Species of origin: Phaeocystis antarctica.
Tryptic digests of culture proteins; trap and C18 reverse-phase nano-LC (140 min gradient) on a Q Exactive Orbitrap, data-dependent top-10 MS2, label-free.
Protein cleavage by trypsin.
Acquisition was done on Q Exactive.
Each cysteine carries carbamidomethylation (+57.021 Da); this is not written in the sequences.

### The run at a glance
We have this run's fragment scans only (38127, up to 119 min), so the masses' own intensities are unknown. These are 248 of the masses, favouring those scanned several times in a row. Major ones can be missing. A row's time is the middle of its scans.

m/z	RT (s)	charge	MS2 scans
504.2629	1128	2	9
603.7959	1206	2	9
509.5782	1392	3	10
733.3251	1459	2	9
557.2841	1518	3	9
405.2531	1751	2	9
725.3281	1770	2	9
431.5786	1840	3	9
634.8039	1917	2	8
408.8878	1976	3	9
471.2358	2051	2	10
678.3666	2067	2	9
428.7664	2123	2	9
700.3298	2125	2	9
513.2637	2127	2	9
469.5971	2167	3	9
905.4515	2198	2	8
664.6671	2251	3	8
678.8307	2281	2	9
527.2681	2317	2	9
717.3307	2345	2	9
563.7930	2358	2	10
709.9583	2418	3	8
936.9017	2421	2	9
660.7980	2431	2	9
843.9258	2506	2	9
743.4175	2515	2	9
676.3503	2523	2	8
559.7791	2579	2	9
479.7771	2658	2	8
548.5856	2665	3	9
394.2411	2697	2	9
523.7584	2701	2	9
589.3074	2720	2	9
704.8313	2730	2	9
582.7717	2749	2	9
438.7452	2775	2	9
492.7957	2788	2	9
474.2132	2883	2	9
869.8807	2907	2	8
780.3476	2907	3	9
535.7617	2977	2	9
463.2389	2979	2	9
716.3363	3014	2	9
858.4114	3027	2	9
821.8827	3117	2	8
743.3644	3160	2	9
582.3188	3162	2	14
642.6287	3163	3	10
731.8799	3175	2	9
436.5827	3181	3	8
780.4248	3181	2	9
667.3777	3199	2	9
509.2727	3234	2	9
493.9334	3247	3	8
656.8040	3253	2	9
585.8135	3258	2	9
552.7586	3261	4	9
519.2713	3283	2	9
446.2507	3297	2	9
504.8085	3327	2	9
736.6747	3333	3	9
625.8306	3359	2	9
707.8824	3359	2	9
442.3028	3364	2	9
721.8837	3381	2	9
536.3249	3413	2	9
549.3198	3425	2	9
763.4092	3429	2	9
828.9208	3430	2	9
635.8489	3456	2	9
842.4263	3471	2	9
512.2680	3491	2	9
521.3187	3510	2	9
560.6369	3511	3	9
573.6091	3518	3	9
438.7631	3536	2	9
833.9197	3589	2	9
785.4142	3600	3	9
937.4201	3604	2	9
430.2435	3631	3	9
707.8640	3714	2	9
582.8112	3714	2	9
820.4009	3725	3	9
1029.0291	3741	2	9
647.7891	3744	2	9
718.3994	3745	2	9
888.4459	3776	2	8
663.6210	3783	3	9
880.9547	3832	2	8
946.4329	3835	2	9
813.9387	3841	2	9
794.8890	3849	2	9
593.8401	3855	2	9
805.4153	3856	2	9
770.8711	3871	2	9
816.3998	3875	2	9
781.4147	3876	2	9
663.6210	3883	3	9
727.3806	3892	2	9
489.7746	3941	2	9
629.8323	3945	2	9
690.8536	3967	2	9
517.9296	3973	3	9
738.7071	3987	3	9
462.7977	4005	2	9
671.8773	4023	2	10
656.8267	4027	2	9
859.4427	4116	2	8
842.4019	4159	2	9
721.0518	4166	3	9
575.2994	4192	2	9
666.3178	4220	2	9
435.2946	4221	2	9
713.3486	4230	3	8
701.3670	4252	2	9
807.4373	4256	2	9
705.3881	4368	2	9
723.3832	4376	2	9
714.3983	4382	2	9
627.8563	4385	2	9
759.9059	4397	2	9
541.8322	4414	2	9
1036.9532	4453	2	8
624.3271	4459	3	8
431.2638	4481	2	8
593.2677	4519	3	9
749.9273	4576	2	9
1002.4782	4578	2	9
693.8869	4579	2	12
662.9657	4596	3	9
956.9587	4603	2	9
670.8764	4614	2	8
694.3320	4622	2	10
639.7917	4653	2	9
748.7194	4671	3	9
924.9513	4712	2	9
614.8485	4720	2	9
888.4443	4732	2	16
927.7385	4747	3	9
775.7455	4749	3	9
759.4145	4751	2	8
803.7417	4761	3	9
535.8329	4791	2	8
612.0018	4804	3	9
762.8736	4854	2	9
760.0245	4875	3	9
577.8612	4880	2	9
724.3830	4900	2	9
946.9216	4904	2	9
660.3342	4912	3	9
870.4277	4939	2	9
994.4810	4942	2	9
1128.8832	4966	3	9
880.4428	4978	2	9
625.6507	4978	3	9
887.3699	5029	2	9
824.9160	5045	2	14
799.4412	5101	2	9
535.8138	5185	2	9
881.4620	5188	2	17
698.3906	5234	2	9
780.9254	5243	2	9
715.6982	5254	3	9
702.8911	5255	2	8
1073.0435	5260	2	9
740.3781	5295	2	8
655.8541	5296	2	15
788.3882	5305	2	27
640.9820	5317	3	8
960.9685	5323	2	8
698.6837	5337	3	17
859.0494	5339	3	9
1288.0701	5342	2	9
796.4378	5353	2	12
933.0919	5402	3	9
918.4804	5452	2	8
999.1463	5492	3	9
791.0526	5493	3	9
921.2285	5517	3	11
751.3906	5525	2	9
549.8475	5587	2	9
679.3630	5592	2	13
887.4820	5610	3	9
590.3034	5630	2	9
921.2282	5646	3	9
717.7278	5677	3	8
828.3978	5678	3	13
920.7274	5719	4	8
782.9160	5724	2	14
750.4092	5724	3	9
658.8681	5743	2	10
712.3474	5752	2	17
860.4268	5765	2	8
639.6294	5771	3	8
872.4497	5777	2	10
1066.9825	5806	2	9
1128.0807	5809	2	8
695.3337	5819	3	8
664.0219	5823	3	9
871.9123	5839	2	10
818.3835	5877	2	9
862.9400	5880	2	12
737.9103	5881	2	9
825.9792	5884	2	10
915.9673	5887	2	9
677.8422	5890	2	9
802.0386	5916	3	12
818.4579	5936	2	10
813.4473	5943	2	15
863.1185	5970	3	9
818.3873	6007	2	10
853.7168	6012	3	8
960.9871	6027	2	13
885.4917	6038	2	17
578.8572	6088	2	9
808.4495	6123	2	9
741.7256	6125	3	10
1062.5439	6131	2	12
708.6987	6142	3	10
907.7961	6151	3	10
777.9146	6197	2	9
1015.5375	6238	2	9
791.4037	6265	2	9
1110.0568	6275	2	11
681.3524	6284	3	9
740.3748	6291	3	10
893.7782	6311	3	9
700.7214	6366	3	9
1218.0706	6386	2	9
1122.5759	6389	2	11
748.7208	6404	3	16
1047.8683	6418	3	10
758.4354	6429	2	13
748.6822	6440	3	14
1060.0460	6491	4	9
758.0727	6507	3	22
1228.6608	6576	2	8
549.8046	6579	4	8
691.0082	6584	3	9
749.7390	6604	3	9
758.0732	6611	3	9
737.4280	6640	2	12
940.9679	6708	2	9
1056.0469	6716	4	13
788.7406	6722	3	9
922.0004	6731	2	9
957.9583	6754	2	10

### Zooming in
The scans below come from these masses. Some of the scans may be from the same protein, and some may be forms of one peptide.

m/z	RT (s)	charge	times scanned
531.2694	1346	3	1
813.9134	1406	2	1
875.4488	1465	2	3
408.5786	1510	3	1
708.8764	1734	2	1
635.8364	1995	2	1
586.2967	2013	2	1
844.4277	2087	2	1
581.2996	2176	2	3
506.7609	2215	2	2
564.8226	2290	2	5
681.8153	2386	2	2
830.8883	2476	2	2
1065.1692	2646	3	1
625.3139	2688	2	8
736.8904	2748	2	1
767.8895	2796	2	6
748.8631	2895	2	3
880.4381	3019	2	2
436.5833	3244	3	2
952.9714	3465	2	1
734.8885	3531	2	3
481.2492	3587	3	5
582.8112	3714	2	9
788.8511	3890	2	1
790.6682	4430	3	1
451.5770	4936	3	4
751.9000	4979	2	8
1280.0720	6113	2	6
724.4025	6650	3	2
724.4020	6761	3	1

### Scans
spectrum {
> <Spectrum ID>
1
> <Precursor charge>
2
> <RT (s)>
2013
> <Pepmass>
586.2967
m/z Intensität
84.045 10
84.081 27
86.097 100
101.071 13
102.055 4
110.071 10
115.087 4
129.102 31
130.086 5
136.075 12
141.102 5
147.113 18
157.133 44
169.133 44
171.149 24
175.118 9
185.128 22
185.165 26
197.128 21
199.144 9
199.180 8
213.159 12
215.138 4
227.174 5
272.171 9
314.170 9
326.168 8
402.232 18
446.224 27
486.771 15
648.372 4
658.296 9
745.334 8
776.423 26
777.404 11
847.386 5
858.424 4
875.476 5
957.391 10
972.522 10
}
Labelled peaks: 147.11 y1, 446.22 y4, 745.33 y7, 858.42 y8, 185.13 b2, 314.17 b3, 129.10 y1-H2O, 130.09 y1-NH3, 157.13 a2, 84.05 imm(E-H2O), 84.08 imm(K-NH3), 86.10 imm(L/I), 102.06 imm(E)
Interpretation: AIELSPDPSDK
Match probability: 99%
Runners-up: none found
From: Mitochondrial import receptor subunit TOM70 (PANT1444_LOCUS4112, A0A7S0E8Y1)

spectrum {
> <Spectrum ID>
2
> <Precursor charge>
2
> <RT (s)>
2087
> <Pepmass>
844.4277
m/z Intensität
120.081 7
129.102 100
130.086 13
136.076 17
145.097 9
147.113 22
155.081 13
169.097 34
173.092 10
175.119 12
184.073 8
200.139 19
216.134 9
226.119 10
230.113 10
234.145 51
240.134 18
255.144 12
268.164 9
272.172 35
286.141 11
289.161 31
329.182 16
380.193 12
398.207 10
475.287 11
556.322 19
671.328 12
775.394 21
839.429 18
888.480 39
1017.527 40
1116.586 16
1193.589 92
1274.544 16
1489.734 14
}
Labelled peaks: 147.11 y1, 234.15 y2, 475.29 y4, 775.39 y7, 888.48 y8, 1017.53 y9, 1116.59 y10, 200.14 b2, 329.18 b3, 671.33 b6, 129.10 y1-H2O, 130.09 y1-NH3, 216.13 y2-H2O
Interpretation: AKEENVELNADQLSK
Match probability: 99%
Runners-up: none found
From: WIBG Mago-binding domain-containing protein (PANT1444_LOCUS10309, A0A7S0HL36)

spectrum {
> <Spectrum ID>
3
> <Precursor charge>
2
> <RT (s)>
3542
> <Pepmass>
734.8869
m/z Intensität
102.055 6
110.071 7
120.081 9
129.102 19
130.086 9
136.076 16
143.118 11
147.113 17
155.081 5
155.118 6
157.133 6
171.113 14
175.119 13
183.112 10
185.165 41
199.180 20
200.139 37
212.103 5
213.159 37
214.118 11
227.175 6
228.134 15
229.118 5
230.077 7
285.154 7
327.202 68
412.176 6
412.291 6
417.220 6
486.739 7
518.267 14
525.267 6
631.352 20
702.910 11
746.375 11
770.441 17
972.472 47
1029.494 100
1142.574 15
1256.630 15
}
Labelled peaks: 175.12 y1, 417.22 y4, 518.27 y5, 631.35 y6, 746.38 y7, 972.47 y9, 486.74 y9(2+), 1029.49 y10, 1142.57 y11, 1256.63 y12, 213.16 b2, 327.20 b3, 185.17 a2, 143.12 internal-IG-CO, 155.08 internal-GP, 171.11 internal-IG, 200.14 internal-NI-CO, 214.12 internal-VN, 228.13 internal-NI, 229.12 internal-DL, 285.15 internal-NIG, 102.06 imm(E)
Interpretation: LVNIGPEDLTAGNR
Match probability: 90%
Runners-up: none found
From: Calponin-homology (CH) domain-containing protein (PANT1444_LOCUS19098, A0A7S0NE91)

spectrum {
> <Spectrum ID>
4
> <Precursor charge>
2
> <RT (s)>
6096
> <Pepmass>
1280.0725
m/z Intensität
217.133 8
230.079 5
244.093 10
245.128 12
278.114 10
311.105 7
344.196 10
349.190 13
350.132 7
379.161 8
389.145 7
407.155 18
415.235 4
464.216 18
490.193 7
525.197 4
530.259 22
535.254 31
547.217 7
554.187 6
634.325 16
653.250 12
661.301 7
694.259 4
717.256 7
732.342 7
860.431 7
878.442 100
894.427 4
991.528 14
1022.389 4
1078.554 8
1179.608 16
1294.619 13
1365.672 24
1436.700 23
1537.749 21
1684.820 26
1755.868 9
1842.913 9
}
Labelled peaks: -
Interpretation: no confident match

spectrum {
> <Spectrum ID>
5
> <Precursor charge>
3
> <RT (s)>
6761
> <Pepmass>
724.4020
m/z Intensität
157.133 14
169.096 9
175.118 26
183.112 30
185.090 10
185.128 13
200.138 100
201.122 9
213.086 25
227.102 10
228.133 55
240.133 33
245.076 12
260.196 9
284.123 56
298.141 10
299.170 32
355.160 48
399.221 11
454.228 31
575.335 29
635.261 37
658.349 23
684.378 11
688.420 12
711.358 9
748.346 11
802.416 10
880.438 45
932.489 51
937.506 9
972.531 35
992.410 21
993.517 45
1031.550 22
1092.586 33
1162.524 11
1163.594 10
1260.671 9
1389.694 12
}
Labelled peaks: 260.20 y2, 575.34 y5, 688.42 y6, 932.49 y8, 1031.55 y9, 1260.67 y11, 1389.69 y12, 972.53 y17(2+), 228.13 b2, 299.17 b3, 200.14 a2
Interpretation: NLALEKLETQVDELSDLIK
Match probability: 99%
Runners-up: none found
From: ATP synthase CF0 B' subunit (atpG, G9FIC5)

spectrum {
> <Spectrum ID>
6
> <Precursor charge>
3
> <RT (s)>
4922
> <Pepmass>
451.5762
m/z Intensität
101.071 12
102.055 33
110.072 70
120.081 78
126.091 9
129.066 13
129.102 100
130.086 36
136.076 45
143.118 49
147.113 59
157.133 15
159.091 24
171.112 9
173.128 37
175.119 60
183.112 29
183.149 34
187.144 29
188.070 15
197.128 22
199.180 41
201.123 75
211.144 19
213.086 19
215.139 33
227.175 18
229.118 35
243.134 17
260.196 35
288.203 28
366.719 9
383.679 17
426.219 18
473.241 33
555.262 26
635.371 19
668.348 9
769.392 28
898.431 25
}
Labelled peaks: 175.12 y1, 426.22 y3, 555.26 y4, 668.35 y5, 769.39 y6, 898.43 y7, 229.12 b2, 201.12 a2, 102.06 imm(E), 110.07 imm(H)
Interpretation: LDILETLENHR
Match probability: 99%
Runners-up: none found
From: sphingolipid C(9)-methyltransferase (PANT1444_LOCUS6608, A0A7S0HJ48)

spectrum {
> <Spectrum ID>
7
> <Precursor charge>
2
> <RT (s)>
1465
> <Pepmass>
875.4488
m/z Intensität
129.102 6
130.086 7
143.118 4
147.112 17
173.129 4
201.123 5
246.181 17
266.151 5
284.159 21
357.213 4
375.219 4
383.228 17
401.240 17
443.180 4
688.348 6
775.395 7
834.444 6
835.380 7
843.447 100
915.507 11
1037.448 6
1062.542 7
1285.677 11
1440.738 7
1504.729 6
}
Labelled peaks: -
Interpretation: unassigned

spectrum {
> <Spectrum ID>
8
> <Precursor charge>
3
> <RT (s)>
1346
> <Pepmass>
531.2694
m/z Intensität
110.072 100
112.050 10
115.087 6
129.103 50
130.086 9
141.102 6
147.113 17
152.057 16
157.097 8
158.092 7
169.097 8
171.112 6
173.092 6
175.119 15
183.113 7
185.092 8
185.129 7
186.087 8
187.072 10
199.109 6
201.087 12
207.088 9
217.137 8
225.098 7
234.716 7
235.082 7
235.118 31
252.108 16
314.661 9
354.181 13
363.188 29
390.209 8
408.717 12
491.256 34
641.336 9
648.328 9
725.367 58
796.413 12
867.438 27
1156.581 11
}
Labelled peaks: 175.12 y1, 390.21 y4, 491.26 y5, 314.66 y6(2+), 796.41 y8, 1156.58 y12, 252.11 b2, 725.37 b7, 363.19 b7(2+), 867.44 b9, 158.09 y1-NH3, 235.08 b2-NH3, 354.18 b7-H2O(2+), 141.10 internal-AP-CO, 169.10 internal-AP, 173.09 internal-TA, 185.13 internal-AL, 186.09 internal-NA, 235.12 internal-PH, 110.07 imm(H)
Interpretation: HNALSTTAAPHTAGSR
Match probability: 99%
Runners-up: none found
From: Uncharacterized protein (PANT1444_LOCUS18498, A0A7S0HZ74)

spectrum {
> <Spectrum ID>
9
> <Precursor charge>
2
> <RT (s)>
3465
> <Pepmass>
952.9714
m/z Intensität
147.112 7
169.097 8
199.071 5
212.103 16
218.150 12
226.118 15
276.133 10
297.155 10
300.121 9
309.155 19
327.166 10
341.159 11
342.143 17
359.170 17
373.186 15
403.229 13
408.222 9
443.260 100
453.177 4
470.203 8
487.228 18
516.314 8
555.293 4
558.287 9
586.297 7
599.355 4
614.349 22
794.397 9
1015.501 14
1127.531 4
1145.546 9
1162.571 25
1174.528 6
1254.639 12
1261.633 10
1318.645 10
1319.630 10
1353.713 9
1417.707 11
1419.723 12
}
Labelled peaks: 147.11 y1, 218.15 y2, 443.26 y5, 558.29 y6, 1015.50 y11, 1162.57 y12, 1261.63 y13, 794.40 y17(2+), 1145.55 y12-NH3, 199.07 b2-H2O, 300.12 b3-H2O, 169.10 internal-PA, 226.12 internal-PAG, 276.13 internal-FGA, 297.16 internal-PGAA, 327.17 internal-TPAG
Interpretation: DTTPAGTVFGAETVDPGAAK
Match probability: 90%
Runners-up: none found
From: WIBG Mago-binding domain-containing protein (PANT1444_LOCUS10309, A0A7S0HL36)

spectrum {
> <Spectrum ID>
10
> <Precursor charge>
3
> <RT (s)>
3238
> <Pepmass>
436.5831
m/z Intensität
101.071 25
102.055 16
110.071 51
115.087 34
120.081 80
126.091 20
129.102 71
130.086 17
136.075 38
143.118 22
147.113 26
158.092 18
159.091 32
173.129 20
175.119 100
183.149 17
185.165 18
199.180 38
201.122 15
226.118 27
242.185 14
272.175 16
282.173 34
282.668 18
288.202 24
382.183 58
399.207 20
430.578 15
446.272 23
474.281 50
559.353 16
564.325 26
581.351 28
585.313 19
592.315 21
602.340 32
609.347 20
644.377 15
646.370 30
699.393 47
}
Labelled peaks: 175.12 y1, 609.35 y5, 602.34 b5, 699.39 b6, 158.09 y1-NH3, 592.32 y5-NH3, 430.58 precursor-H2O(3+), 110.07 imm(H)
Interpretation: LHTHLPISPHR
Match probability: 85%
Runners-up: none found
From: Uncharacterized protein (PANT1444_LOCUS14240, A0A7S0EWU0)

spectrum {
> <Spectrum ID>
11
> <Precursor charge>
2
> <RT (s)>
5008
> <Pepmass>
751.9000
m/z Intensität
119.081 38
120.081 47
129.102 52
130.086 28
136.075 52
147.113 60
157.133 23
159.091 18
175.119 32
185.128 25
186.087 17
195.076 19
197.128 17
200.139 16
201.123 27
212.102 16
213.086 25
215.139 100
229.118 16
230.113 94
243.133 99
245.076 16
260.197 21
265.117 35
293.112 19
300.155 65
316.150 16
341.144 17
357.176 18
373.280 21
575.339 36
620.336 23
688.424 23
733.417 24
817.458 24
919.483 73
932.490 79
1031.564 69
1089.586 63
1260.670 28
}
Against scan 5, this peptide measures about 668.40 Da lighter. The peaks in common include that scan's y2, y5, y6, y8, y9 and y11.
Labelled peaks: 147.11 y1, 260.20 y2, 373.28 y3, 575.34 y5, 688.42 y6, 817.46 y7, 932.49 y8, 1031.56 y9, 1260.67 y11, 243.13 b2, 129.10 y1-H2O, 130.09 y1-NH3, 215.14 a2, 316.15 internal-LSD
Interpretation: LETQVDELSDLIK
Match probability: 99%
Runners-up: none found
From: ATP synthase CF0 B' subunit (atpG, G9FIC5)

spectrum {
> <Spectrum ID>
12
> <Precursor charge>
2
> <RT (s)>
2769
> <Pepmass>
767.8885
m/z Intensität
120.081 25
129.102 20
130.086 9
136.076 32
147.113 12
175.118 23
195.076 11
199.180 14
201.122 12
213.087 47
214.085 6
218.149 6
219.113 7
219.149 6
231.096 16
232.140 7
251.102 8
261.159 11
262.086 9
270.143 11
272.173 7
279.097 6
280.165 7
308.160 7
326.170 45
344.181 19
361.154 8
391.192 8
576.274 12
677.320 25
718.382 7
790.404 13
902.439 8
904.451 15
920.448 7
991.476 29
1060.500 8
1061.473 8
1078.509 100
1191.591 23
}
Labelled peaks: 175.12 y1, 391.19 y3, 576.27 y5, 677.32 y6, 790.40 y7, 904.45 y8, 991.48 y9, 1078.51 y10, 1191.59 y11, 231.10 b2, 344.18 b3, 1060.50 y10-H2O, 1061.47 y10-NH3, 213.09 b2-H2O, 326.17 b3-H2O, 201.12 internal-IS
Interpretation: ETLISSNLTNASER
Match probability: 99%
Runners-up: none found
From: ATP synthase CF0 B' subunit (atpG, G9FIC5)

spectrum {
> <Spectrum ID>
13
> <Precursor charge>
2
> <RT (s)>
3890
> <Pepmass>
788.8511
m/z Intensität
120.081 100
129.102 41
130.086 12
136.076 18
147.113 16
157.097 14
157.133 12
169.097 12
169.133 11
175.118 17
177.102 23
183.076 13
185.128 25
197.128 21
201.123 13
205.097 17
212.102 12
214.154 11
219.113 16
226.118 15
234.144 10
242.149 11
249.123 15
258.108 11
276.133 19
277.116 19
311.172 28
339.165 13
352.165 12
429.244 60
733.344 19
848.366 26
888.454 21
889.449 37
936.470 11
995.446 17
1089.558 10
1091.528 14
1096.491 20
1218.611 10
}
Labelled peaks: 147.11 y1, 234.14 y2, 733.34 y7, 848.37 y8, 995.45 y9, 1096.49 y10, 205.10 b2, 352.17 b3, 129.10 y1-H2O, 130.09 y1-NH3, 177.10 a2, 120.08 imm(F)
Interpretation: GFFETFDGENQASK
Match probability: 99%
Runners-up: none found
From: Uncharacterized protein (PANT1444_LOCUS19602, A0A6T7TWZ9)

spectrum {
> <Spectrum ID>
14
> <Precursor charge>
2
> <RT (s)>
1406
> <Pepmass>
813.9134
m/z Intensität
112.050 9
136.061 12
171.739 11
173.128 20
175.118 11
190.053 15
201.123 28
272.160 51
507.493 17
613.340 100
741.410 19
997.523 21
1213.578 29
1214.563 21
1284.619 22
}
Labelled peaks: 175.12 y1, 613.34 y6, 741.41 y7, 997.52 y9, 1213.58 y11, 1284.62 y12, 201.12 b2, 272.16 b3, 173.13 a2
Interpretation: SLAAASEQQQPQAAAR
Match probability: 99%
Runners-up: none found
From: Sister chromatid cohesion protein (PANT1444_LOCUS21851, A0A7S0I694)

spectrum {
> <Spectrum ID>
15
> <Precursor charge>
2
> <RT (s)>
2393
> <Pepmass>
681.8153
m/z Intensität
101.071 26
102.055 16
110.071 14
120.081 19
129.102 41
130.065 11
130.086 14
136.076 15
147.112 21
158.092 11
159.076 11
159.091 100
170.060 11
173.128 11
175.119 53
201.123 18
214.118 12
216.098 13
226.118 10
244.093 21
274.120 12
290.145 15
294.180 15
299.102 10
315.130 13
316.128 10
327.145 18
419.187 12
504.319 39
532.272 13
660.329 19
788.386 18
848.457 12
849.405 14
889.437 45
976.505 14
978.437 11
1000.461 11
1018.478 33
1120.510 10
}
Labelled peaks: 175.12 y1, 290.15 y2, 419.19 y3, 532.27 y4, 660.33 y5, 788.39 y6, 889.44 y7, 1018.48 y8, 159.08 b2, 158.09 y1-NH3, 1000.46 y8-H2O, 327.15 b3-H2O, 274.12 internal-SW, 316.13 internal-WE, 101.07 imm(Q), 102.06 imm(E), 159.09 imm(W)
Interpretation: ASWETQQLEDR
Match probability: 99%
Runners-up: none found
From: eIF3a PCI domain-containing protein (PANT1444_LOCUS7177, A0A7S0EDE4)

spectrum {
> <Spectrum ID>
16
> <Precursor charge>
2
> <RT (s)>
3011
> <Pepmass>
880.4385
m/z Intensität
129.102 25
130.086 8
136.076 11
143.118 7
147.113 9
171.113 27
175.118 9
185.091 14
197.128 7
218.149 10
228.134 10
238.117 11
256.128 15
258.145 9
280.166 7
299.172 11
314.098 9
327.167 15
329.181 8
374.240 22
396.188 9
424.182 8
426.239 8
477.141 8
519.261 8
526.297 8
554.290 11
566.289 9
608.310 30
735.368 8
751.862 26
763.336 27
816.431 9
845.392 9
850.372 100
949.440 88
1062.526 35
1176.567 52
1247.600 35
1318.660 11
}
Labelled peaks: 147.11 y1, 218.15 y2, 374.24 y4, 763.34 y8, 850.37 y9, 949.44 y10, 1062.53 y11, 1176.57 y12, 1247.60 y13, 751.86 y16(2+), 171.11 b2, 258.15 b3, 129.10 y1-H2O, 130.09 y1-NH3, 566.29 b7-H2O, 143.12 a2, 185.09 internal-SP, 228.13 internal-NL, 238.12 internal-PSA-H2O, 256.13 internal-PSA, 299.17 internal-ANL, 327.17 internal-PSAA, 554.29 internal-PSAANL
Interpretation: GLSPSAANLVSGGCDGVAK
Match probability: 99%
Runners-up: none found
From: Pre-mRNA processing factor 4 (PRP4)-like domain-containing protein (PANT1444_LOCUS7711, A0A7S0HHR4)

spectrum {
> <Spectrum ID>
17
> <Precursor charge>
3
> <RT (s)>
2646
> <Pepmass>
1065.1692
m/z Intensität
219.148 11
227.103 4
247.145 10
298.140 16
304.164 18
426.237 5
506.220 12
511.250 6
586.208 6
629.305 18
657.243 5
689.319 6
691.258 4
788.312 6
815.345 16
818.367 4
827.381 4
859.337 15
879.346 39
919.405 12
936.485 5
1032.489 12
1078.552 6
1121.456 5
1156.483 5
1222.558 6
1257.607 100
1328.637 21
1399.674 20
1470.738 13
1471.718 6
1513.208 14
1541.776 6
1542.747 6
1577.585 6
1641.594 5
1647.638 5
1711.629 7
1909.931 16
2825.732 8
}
Labelled peaks: 689.32 y5, 818.37 y6, 919.41 y7, 1032.49 y8, 1257.61 y10, 629.31 y10(2+), 1328.64 y11, 1399.67 y12, 1470.74 y13, 1541.78 y14, 1909.93 y18, 1513.21 y28(2+), 586.21 b5, 657.24 b6, 859.34 b8, 1156.48 b11, 227.10 internal-PE, 298.14 internal-PAE, 511.25 internal-PEAAAA
Interpretation: APPCCATTPAEKPEAAAAAAPQLTEEEQQR
Match probability: 99%
Runners-up: none found
From: Mitochondrial import receptor subunit TOM70 (PANT1444_LOCUS4112, A0A7S0E8Y1)

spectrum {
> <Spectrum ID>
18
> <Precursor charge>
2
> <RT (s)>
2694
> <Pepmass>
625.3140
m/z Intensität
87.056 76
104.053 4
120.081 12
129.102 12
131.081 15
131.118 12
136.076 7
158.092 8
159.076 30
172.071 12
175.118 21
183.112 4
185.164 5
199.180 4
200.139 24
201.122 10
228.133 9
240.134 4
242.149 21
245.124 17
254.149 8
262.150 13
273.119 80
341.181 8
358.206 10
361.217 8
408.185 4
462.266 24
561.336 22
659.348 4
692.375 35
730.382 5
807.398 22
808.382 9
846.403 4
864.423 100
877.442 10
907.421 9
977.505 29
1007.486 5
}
Labelled peaks: 175.12 y1, 262.15 y2, 361.22 y3, 462.27 y4, 561.34 y5, 692.38 y6, 807.40 y7, 864.42 y8, 977.51 y9, 159.08 b2, 273.12 b3, 158.09 y1-NH3, 846.40 y8-H2O, 131.08 a2, 245.12 a3, 172.07 internal-GN, 183.11 internal-VT-H2O, 200.14 internal-NL-CO, 201.12 internal-VT, 228.13 internal-NL, 87.06 imm(N), 104.05 imm(M)
Interpretation: TGNLGDMVTVSR
Match probability: 99%
Runners-up: none found
From: Large ribosomal subunit protein eL22 (PANT1444_LOCUS1430, A0A7S0E0Z6)

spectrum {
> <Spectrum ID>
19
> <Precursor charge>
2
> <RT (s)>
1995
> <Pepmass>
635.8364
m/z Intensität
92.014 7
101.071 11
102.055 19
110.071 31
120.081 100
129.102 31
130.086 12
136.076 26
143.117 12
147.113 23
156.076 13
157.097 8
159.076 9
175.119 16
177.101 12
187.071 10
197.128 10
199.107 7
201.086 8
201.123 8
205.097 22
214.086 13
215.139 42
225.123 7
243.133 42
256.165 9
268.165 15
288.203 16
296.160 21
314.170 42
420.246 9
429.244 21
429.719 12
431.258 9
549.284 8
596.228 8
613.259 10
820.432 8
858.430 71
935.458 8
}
Labelled peaks: 147.11 y1, 431.26 y4, 858.43 y8, 429.72 y8(2+), 243.13 b2, 314.17 b3, 129.10 y1-H2O, 130.09 y1-NH3, 225.12 b2-H2O, 296.16 b3-H2O, 102.06 a1, 215.14 a2, 268.17 internal-AVP, 613.26 internal-PTNDNA
Interpretation: ELAVPTNDNAVK
Match probability: 90%
Runners-up: none found
From: Pre-mRNA processing factor 4 (PRP4)-like domain-containing protein (PANT1444_LOCUS7711, A0A7S0HHR4)

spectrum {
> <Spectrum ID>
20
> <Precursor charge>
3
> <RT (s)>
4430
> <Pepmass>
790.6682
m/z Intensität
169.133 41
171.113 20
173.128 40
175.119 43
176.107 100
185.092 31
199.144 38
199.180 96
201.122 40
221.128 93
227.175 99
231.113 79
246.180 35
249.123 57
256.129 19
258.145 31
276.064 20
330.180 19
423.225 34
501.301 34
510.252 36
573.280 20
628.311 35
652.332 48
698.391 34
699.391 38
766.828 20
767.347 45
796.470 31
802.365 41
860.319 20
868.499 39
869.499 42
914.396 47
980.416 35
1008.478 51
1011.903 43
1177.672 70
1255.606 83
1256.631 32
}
Labelled peaks: 423.23 y3, 510.25 y4, 652.33 y6, 767.35 y7, 914.40 y8, 766.83 y14(2+), 1011.90 y18(2+), 249.12 b2, 258.15 y2-H2O, 231.11 b2-H2O, 330.18 b3-H2O, 221.13 a2
Interpretation: FTVDCSQPVDDGIM[Oxidation]DAASFEK and a sodium ion in place of a proton (+21.982 Da), position not fixed by the fragments
Match probability: 40%
Runners-up: none found
From: Large ribosomal subunit protein eL22 (PANT1444_LOCUS1430, A0A7S0E0Z6), if the peptide is right

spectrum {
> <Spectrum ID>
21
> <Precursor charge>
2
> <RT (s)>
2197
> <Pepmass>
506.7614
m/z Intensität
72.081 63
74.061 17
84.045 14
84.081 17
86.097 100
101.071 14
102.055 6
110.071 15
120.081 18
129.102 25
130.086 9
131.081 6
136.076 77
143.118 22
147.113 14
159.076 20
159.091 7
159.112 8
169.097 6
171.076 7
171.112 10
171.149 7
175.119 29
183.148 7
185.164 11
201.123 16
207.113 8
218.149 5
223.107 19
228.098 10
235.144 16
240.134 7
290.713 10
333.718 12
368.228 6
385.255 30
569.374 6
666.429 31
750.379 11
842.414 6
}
Labelled peaks: 175.12 y1, 842.41 y7, 171.11 b2, 240.13 b3-H2O, 143.12 a2, 72.08 imm(V), 120.08 imm(F), 136.08 imm(Y)
Interpretation: AVSVFYGNR
Match probability: 85%
Runners-up: none found
From: Mitochondrial import receptor subunit TOM70 (PANT1444_LOCUS4112, A0A7S0E8Y1)

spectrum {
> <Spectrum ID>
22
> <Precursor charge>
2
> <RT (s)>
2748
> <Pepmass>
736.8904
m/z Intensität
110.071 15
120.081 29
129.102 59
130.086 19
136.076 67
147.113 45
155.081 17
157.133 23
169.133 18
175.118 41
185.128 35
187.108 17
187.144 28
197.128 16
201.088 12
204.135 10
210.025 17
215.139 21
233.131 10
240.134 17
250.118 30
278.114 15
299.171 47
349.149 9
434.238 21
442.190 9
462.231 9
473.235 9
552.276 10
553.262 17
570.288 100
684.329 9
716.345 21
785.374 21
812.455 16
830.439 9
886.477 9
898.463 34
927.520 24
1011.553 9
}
Labelled peaks: 147.11 y1, 473.24 y4, 570.29 y5, 684.33 y6, 785.37 y7, 898.46 y8, 1011.55 y9, 185.13 b2, 299.17 b3, 462.23 b4, 129.10 y1-H2O, 130.09 y1-NH3, 552.28 y5-H2O, 553.26 y5-NH3, 157.13 a2, 434.24 a4, 187.14 internal-IT-CO, 197.13 internal-IT-H2O, 215.14 internal-IT, 250.12 internal-NY-CO, 278.11 internal-NY, 349.15 internal-ANY, 136.08 imm(Y)
Interpretation: LANYIITNPPDNK
Match probability: 99%
Runners-up: none found
From: W2 domain-containing protein (PANT1444_LOCUS21774, A0A7S0I684)

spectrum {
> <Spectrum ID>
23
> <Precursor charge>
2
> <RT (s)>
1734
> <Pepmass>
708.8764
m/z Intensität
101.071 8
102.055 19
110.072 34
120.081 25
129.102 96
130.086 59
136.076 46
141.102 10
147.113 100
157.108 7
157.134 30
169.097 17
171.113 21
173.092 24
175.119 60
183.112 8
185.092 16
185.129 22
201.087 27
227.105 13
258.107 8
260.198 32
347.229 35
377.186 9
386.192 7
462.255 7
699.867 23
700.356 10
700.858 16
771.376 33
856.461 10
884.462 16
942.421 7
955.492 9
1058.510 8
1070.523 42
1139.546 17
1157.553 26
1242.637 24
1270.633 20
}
Labelled peaks: -
Interpretation: no confident match

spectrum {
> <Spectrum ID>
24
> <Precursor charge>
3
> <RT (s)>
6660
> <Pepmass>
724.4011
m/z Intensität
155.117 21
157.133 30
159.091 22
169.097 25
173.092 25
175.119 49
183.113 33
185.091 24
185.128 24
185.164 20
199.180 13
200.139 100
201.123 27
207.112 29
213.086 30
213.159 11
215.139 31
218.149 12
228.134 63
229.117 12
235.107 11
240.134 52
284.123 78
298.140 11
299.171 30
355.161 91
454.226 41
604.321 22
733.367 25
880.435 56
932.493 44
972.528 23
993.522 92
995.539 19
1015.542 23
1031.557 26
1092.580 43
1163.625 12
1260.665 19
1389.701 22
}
The same precursor as scan 5, but 2 min earlier. The peaks in common include scan 5's b2, b3, y8, y9, y11, y12 and y17(2+).
Labelled peaks: 932.49 y8, 1031.56 y9, 1260.67 y11, 1389.70 y12, 972.53 y17(2+), 228.13 b2, 299.17 b3, 995.54 b9-NH3, 200.14 a2
Interpretation: NLALEKLETQVDELSDLIK
Match probability: 90%
Runners-up: none found
From: ATP synthase CF0 B' subunit (atpG, G9FIC5)

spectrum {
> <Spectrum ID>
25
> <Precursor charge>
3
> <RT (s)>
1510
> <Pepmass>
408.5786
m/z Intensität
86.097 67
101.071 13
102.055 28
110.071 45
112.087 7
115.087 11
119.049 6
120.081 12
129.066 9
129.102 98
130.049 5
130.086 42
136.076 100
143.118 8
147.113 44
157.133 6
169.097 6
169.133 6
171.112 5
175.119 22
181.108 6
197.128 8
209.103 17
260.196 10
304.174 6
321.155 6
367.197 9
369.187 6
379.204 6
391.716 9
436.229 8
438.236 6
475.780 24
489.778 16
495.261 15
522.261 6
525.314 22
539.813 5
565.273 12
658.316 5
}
Labelled peaks: 147.11 y1, 369.19 b3, 391.72 b7(2+), 489.78 b9(2+), 129.10 y1-H2O, 130.09 y1-NH3, 525.31 y10-H2O(2+), 86.10 imm(L/I), 112.09 imm(R-NH3)
Interpretation: RPDGSLRPVVK
Match probability: 90%
Runners-up: none found
From: WIBG Mago-binding domain-containing protein (PANT1444_LOCUS10309, A0A7S0HL36)

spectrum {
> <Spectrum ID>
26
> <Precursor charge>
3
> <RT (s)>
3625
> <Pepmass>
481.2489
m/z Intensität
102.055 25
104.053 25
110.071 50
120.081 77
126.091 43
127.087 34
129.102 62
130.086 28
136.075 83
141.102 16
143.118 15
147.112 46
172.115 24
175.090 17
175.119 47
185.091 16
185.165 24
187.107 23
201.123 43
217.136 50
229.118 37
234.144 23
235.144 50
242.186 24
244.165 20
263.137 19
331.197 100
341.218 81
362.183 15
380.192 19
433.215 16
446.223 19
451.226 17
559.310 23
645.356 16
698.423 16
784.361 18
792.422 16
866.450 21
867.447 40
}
Labelled peaks: 147.11 y1, 234.14 y2, 331.20 y3, 446.22 y4, 559.31 y5, 380.19 b3, 451.23 b4, 784.36 b7, 129.10 y1-H2O, 130.09 y1-NH3, 362.18 b3-H2O, 433.22 b4-H2O, 102.06 a1, 110.07 imm(H), 120.08 imm(F)
Interpretation: ELHAFGEVLDPSK
Match probability: 99%
Runners-up: none found
From: Phosphoglycerate kinase (PANT1444_LOCUS7627, A0A7S0HHM6)

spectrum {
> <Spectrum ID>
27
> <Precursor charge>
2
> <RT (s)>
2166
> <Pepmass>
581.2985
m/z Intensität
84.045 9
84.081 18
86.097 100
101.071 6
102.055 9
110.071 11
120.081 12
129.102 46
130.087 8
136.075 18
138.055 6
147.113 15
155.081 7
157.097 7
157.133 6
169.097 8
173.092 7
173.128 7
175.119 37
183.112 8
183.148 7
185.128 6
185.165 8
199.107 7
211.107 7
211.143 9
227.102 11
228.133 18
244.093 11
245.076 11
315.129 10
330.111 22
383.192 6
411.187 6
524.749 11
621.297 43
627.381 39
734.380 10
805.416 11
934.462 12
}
Labelled peaks: 147.11 y1, 524.75 y9(2+), 211.14 b2, 129.10 y1-H2O, 130.09 y1-NH3, 183.15 a2, 84.05 imm(E-H2O), 84.08 imm(K-NH3), 86.10 imm(L/I), 102.06 imm(E)
Interpretation: LPETSMELNK
Match probability: 90%
Runners-up: none found
From: W2 domain-containing protein (PANT1444_LOCUS21774, A0A7S0I684)

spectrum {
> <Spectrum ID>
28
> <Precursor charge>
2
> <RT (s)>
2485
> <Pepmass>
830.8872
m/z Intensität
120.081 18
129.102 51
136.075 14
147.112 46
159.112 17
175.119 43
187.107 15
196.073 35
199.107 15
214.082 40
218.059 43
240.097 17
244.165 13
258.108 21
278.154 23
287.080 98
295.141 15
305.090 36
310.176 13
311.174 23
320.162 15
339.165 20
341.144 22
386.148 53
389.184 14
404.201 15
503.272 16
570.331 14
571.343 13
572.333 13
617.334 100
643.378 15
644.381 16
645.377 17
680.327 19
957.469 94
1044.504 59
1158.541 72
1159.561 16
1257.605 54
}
Labelled peaks: 147.11 y1, 278.15 y2, 617.33 y5, 957.47 y8, 1044.50 y9, 1158.54 y10, 1257.61 y11, 218.06 b2, 305.09 b3, 129.10 y1-H2O, 389.18 y3-H2O, 287.08 b3-H2O, 386.15 b4-H2O, 159.11 internal-SV-CO, 187.11 internal-SV, 341.14 internal-PNE, 680.33 internal-PNEPIE
Interpretation: GCSVVNSPNEPIEMK
Match probability: 99%
Runners-up: none found
From: peptide-methionine (S)-S-oxide reductase (PANT1444_LOCUS16880, A0A7S0F3Q0)

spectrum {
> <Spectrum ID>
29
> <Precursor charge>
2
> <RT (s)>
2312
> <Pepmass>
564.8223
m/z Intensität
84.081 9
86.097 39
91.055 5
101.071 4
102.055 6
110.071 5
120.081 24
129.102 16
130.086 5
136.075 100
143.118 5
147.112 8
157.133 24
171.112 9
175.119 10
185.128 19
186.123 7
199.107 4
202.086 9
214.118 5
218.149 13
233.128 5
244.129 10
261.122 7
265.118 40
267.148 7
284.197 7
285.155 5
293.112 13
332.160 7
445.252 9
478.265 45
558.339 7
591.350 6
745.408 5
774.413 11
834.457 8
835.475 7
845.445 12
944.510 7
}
Labelled peaks: 175.12 y1, 445.25 y4, 558.34 y5, 774.41 y7, 845.45 y8, 944.51 y9, 185.13 b2, 284.20 b3, 157.13 a2, 86.10 imm(L/I), 101.07 imm(Q), 102.06 imm(E)
Interpretation: AIVASEIAQAR
Match probability: 99%
Runners-up: none found
From: ATP synthase CF0 B' subunit (atpG, G9FIC5)

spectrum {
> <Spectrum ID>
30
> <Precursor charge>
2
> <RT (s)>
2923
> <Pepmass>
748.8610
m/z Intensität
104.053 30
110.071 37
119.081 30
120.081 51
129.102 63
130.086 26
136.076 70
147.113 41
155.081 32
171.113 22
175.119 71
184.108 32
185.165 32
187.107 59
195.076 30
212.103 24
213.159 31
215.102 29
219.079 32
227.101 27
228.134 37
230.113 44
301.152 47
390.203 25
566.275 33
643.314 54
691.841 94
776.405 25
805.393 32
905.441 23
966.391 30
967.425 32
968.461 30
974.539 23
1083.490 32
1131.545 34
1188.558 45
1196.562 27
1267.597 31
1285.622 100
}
Labelled peaks: 175.12 y1, 776.41 y7, 905.44 y8, 1131.55 y10, 566.28 y10(2+), 1188.56 y11, 1285.62 y12, 643.31 y12(2+), 691.84 y13(2+), 212.10 b2, 1267.60 y12-H2O, 195.08 b2-NH3, 184.11 a2, 104.05 imm(M)
Interpretation: NPPGPEEMQALASR
Match probability: 99%
Runners-up: none found
From: eIF3a PCI domain-containing protein (PANT1444_LOCUS7177, A0A7S0EDE4)

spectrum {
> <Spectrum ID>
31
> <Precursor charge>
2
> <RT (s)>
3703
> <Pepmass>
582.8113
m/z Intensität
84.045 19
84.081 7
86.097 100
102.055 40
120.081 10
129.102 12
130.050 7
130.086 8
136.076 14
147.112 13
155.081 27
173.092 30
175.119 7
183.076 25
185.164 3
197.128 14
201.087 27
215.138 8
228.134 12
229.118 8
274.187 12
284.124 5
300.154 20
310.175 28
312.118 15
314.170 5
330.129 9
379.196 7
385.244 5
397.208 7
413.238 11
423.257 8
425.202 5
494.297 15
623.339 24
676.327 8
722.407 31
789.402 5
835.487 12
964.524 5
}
Labelled peaks: 147.11 y1, 310.18 y2, 423.26 y3, 494.30 y4, 623.34 y5, 722.41 y6, 835.49 y7, 964.52 y8, 201.09 b2, 330.13 b3, 129.10 y1-H2O, 130.09 y1-NH3, 183.08 b2-H2O, 312.12 b3-H2O, 425.20 b4-H2O, 102.06 a1, 173.09 a2, 229.12 internal-VE, 300.15 internal-VEA, 314.17 internal-AEI, 413.24 internal-AEIV, 84.05 imm(E-H2O), 84.08 imm(K-NH3), 86.10 imm(L/I), 136.08 imm(Y)
Interpretation: EAEIVEALYK
Match probability: 99%
Runners-up: none found
From: Phosphagen kinase C-terminal domain-containing protein (PANT1444_LOCUS3469, A0A6T7PQ97)

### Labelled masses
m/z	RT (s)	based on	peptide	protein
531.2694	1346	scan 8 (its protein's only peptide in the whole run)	HNALSTTAAPHTAGSR	Uncharacterized protein (A0A7S0HZ74) (rests on one peptide)
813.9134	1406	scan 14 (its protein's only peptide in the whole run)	SLAAASEQQQPQAAAR	Sister chromatid cohesion protein (A0A7S0I694) (rests on one peptide)
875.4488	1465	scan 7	unknown	-
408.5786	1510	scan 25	RPDGSLRPVVK	WIBG Mago-binding domain-containing protein (A0A7S0HL36)
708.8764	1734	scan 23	unknown	-
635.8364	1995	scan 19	ELAVPTNDNAVK	Pre-mRNA processing factor 4 (PRP4)-like domain-containing protein (A0A7S0HHR4)
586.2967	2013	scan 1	AIELSPDPSDK	Mitochondrial import receptor subunit TOM70 (A0A7S0E8Y1)
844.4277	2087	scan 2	AKEENVELNADQLSK	WIBG Mago-binding domain-containing protein (A0A7S0HL36)
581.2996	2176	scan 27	LPETSMELNK	W2 domain-containing protein (A0A7S0I684)
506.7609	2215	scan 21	AVSVFYGNR	Mitochondrial import receptor subunit TOM70 (A0A7S0E8Y1)
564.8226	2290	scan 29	AIVASEIAQAR	atpG
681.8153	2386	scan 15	ASWETQQLEDR	eIF3a PCI domain-containing protein (A0A7S0EDE4)
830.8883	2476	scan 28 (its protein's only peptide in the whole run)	GCSVVNSPNEPIEMK	peptide-methionine (S)-S-oxide reductase (A0A7S0F3Q0) (rests on one peptide)
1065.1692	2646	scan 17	APPCCATTPAEKPEAAAAAAPQLTEEEQQR	Mitochondrial import receptor subunit TOM70 (A0A7S0E8Y1)
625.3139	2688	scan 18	TGNLGDMVTVSR	Large ribosomal subunit protein eL22 (A0A7S0E0Z6)
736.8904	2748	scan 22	LANYIITNPPDNK	W2 domain-containing protein (A0A7S0I684)
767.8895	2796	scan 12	ETLISSNLTNASER	atpG
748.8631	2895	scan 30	NPPGPEEMQALASR	eIF3a PCI domain-containing protein (A0A7S0EDE4)
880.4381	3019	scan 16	GLSPSAANLVSGGCDGVAK	Pre-mRNA processing factor 4 (PRP4)-like domain-containing protein (A0A7S0HHR4)
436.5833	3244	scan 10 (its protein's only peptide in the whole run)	LHTHLPISPHR	Uncharacterized protein (A0A7S0EWU0) (rests on one peptide)
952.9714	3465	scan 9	DTTPAGTVFGAETVDPGAAK	WIBG Mago-binding domain-containing protein (A0A7S0HL36)
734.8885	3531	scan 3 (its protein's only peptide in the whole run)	LVNIGPEDLTAGNR	Calponin-homology (CH) domain-containing protein (A0A7S0NE91) (rests on one peptide)
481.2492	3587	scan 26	ELHAFGEVLDPSK	Phosphoglycerate kinase (A0A7S0HHM6)
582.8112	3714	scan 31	EAEIVEALYK	Phosphagen kinase C-terminal domain-containing protein (A0A6T7PQ97)
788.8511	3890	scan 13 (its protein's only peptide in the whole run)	GFFETFDGENQASK	Uncharacterized protein (A0A6T7TWZ9) (rests on one peptide)
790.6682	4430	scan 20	FTVDCSQPVDDGIM[Oxidation]DAASFEK + a sodium ion in place of a proton (+21.982 Da) (site open) (only a guess)	Large ribosomal subunit protein eL22 (A0A7S0E0Z6), if the peptide is right
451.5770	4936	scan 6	LDILETLENHR	sphingolipid C(9)-methyltransferase (A0A7S0HJ48)
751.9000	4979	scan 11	LETQVDELSDLIK	atpG
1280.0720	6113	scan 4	unknown	-
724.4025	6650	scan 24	NLALEKLETQVDELSDLIK	atpG
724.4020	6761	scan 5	NLALEKLETQVDELSDLIK	atpG

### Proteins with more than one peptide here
- Scans 1, 17 and 21: 3 peptides of Mitochondrial import receptor subunit TOM70 (PANT1444_LOCUS4112, A0A7S0E8Y1). These scans cover residues 54-83 and 116-135 of its 607 residues.
- Scans 2, 9 and 25: 3 peptides of WIBG Mago-binding domain-containing protein (PANT1444_LOCUS10309, A0A7S0HL36). These scans cover residues 39-49, 68-87 and 154-168 of its 242 residues.
- Scans 5, 11, 12, 24 and 29: 4 peptides of ATP synthase CF0 B' subunit (atpG, G9FIC5). These scans cover residues 58-71, 106-116 and 135-153 of its 163 residues.
- Scans 15 and 30: 2 peptides of eIF3a PCI domain-containing protein (PANT1444_LOCUS7177, A0A7S0EDE4). These scans cover residues 327-340 and 722-732 of its 956 residues.
- Scans 16 and 19: 2 peptides of Pre-mRNA processing factor 4 (PRP4)-like domain-containing protein (PANT1444_LOCUS7711, A0A7S0HHR4). These scans cover residues 96-107 and 302-320 of its 535 residues.
- Scans 22 and 27: 2 peptides of W2 domain-containing protein (PANT1444_LOCUS21774, A0A7S0I684). These scans cover residues 87-96 and 119-131 of its 397 residues.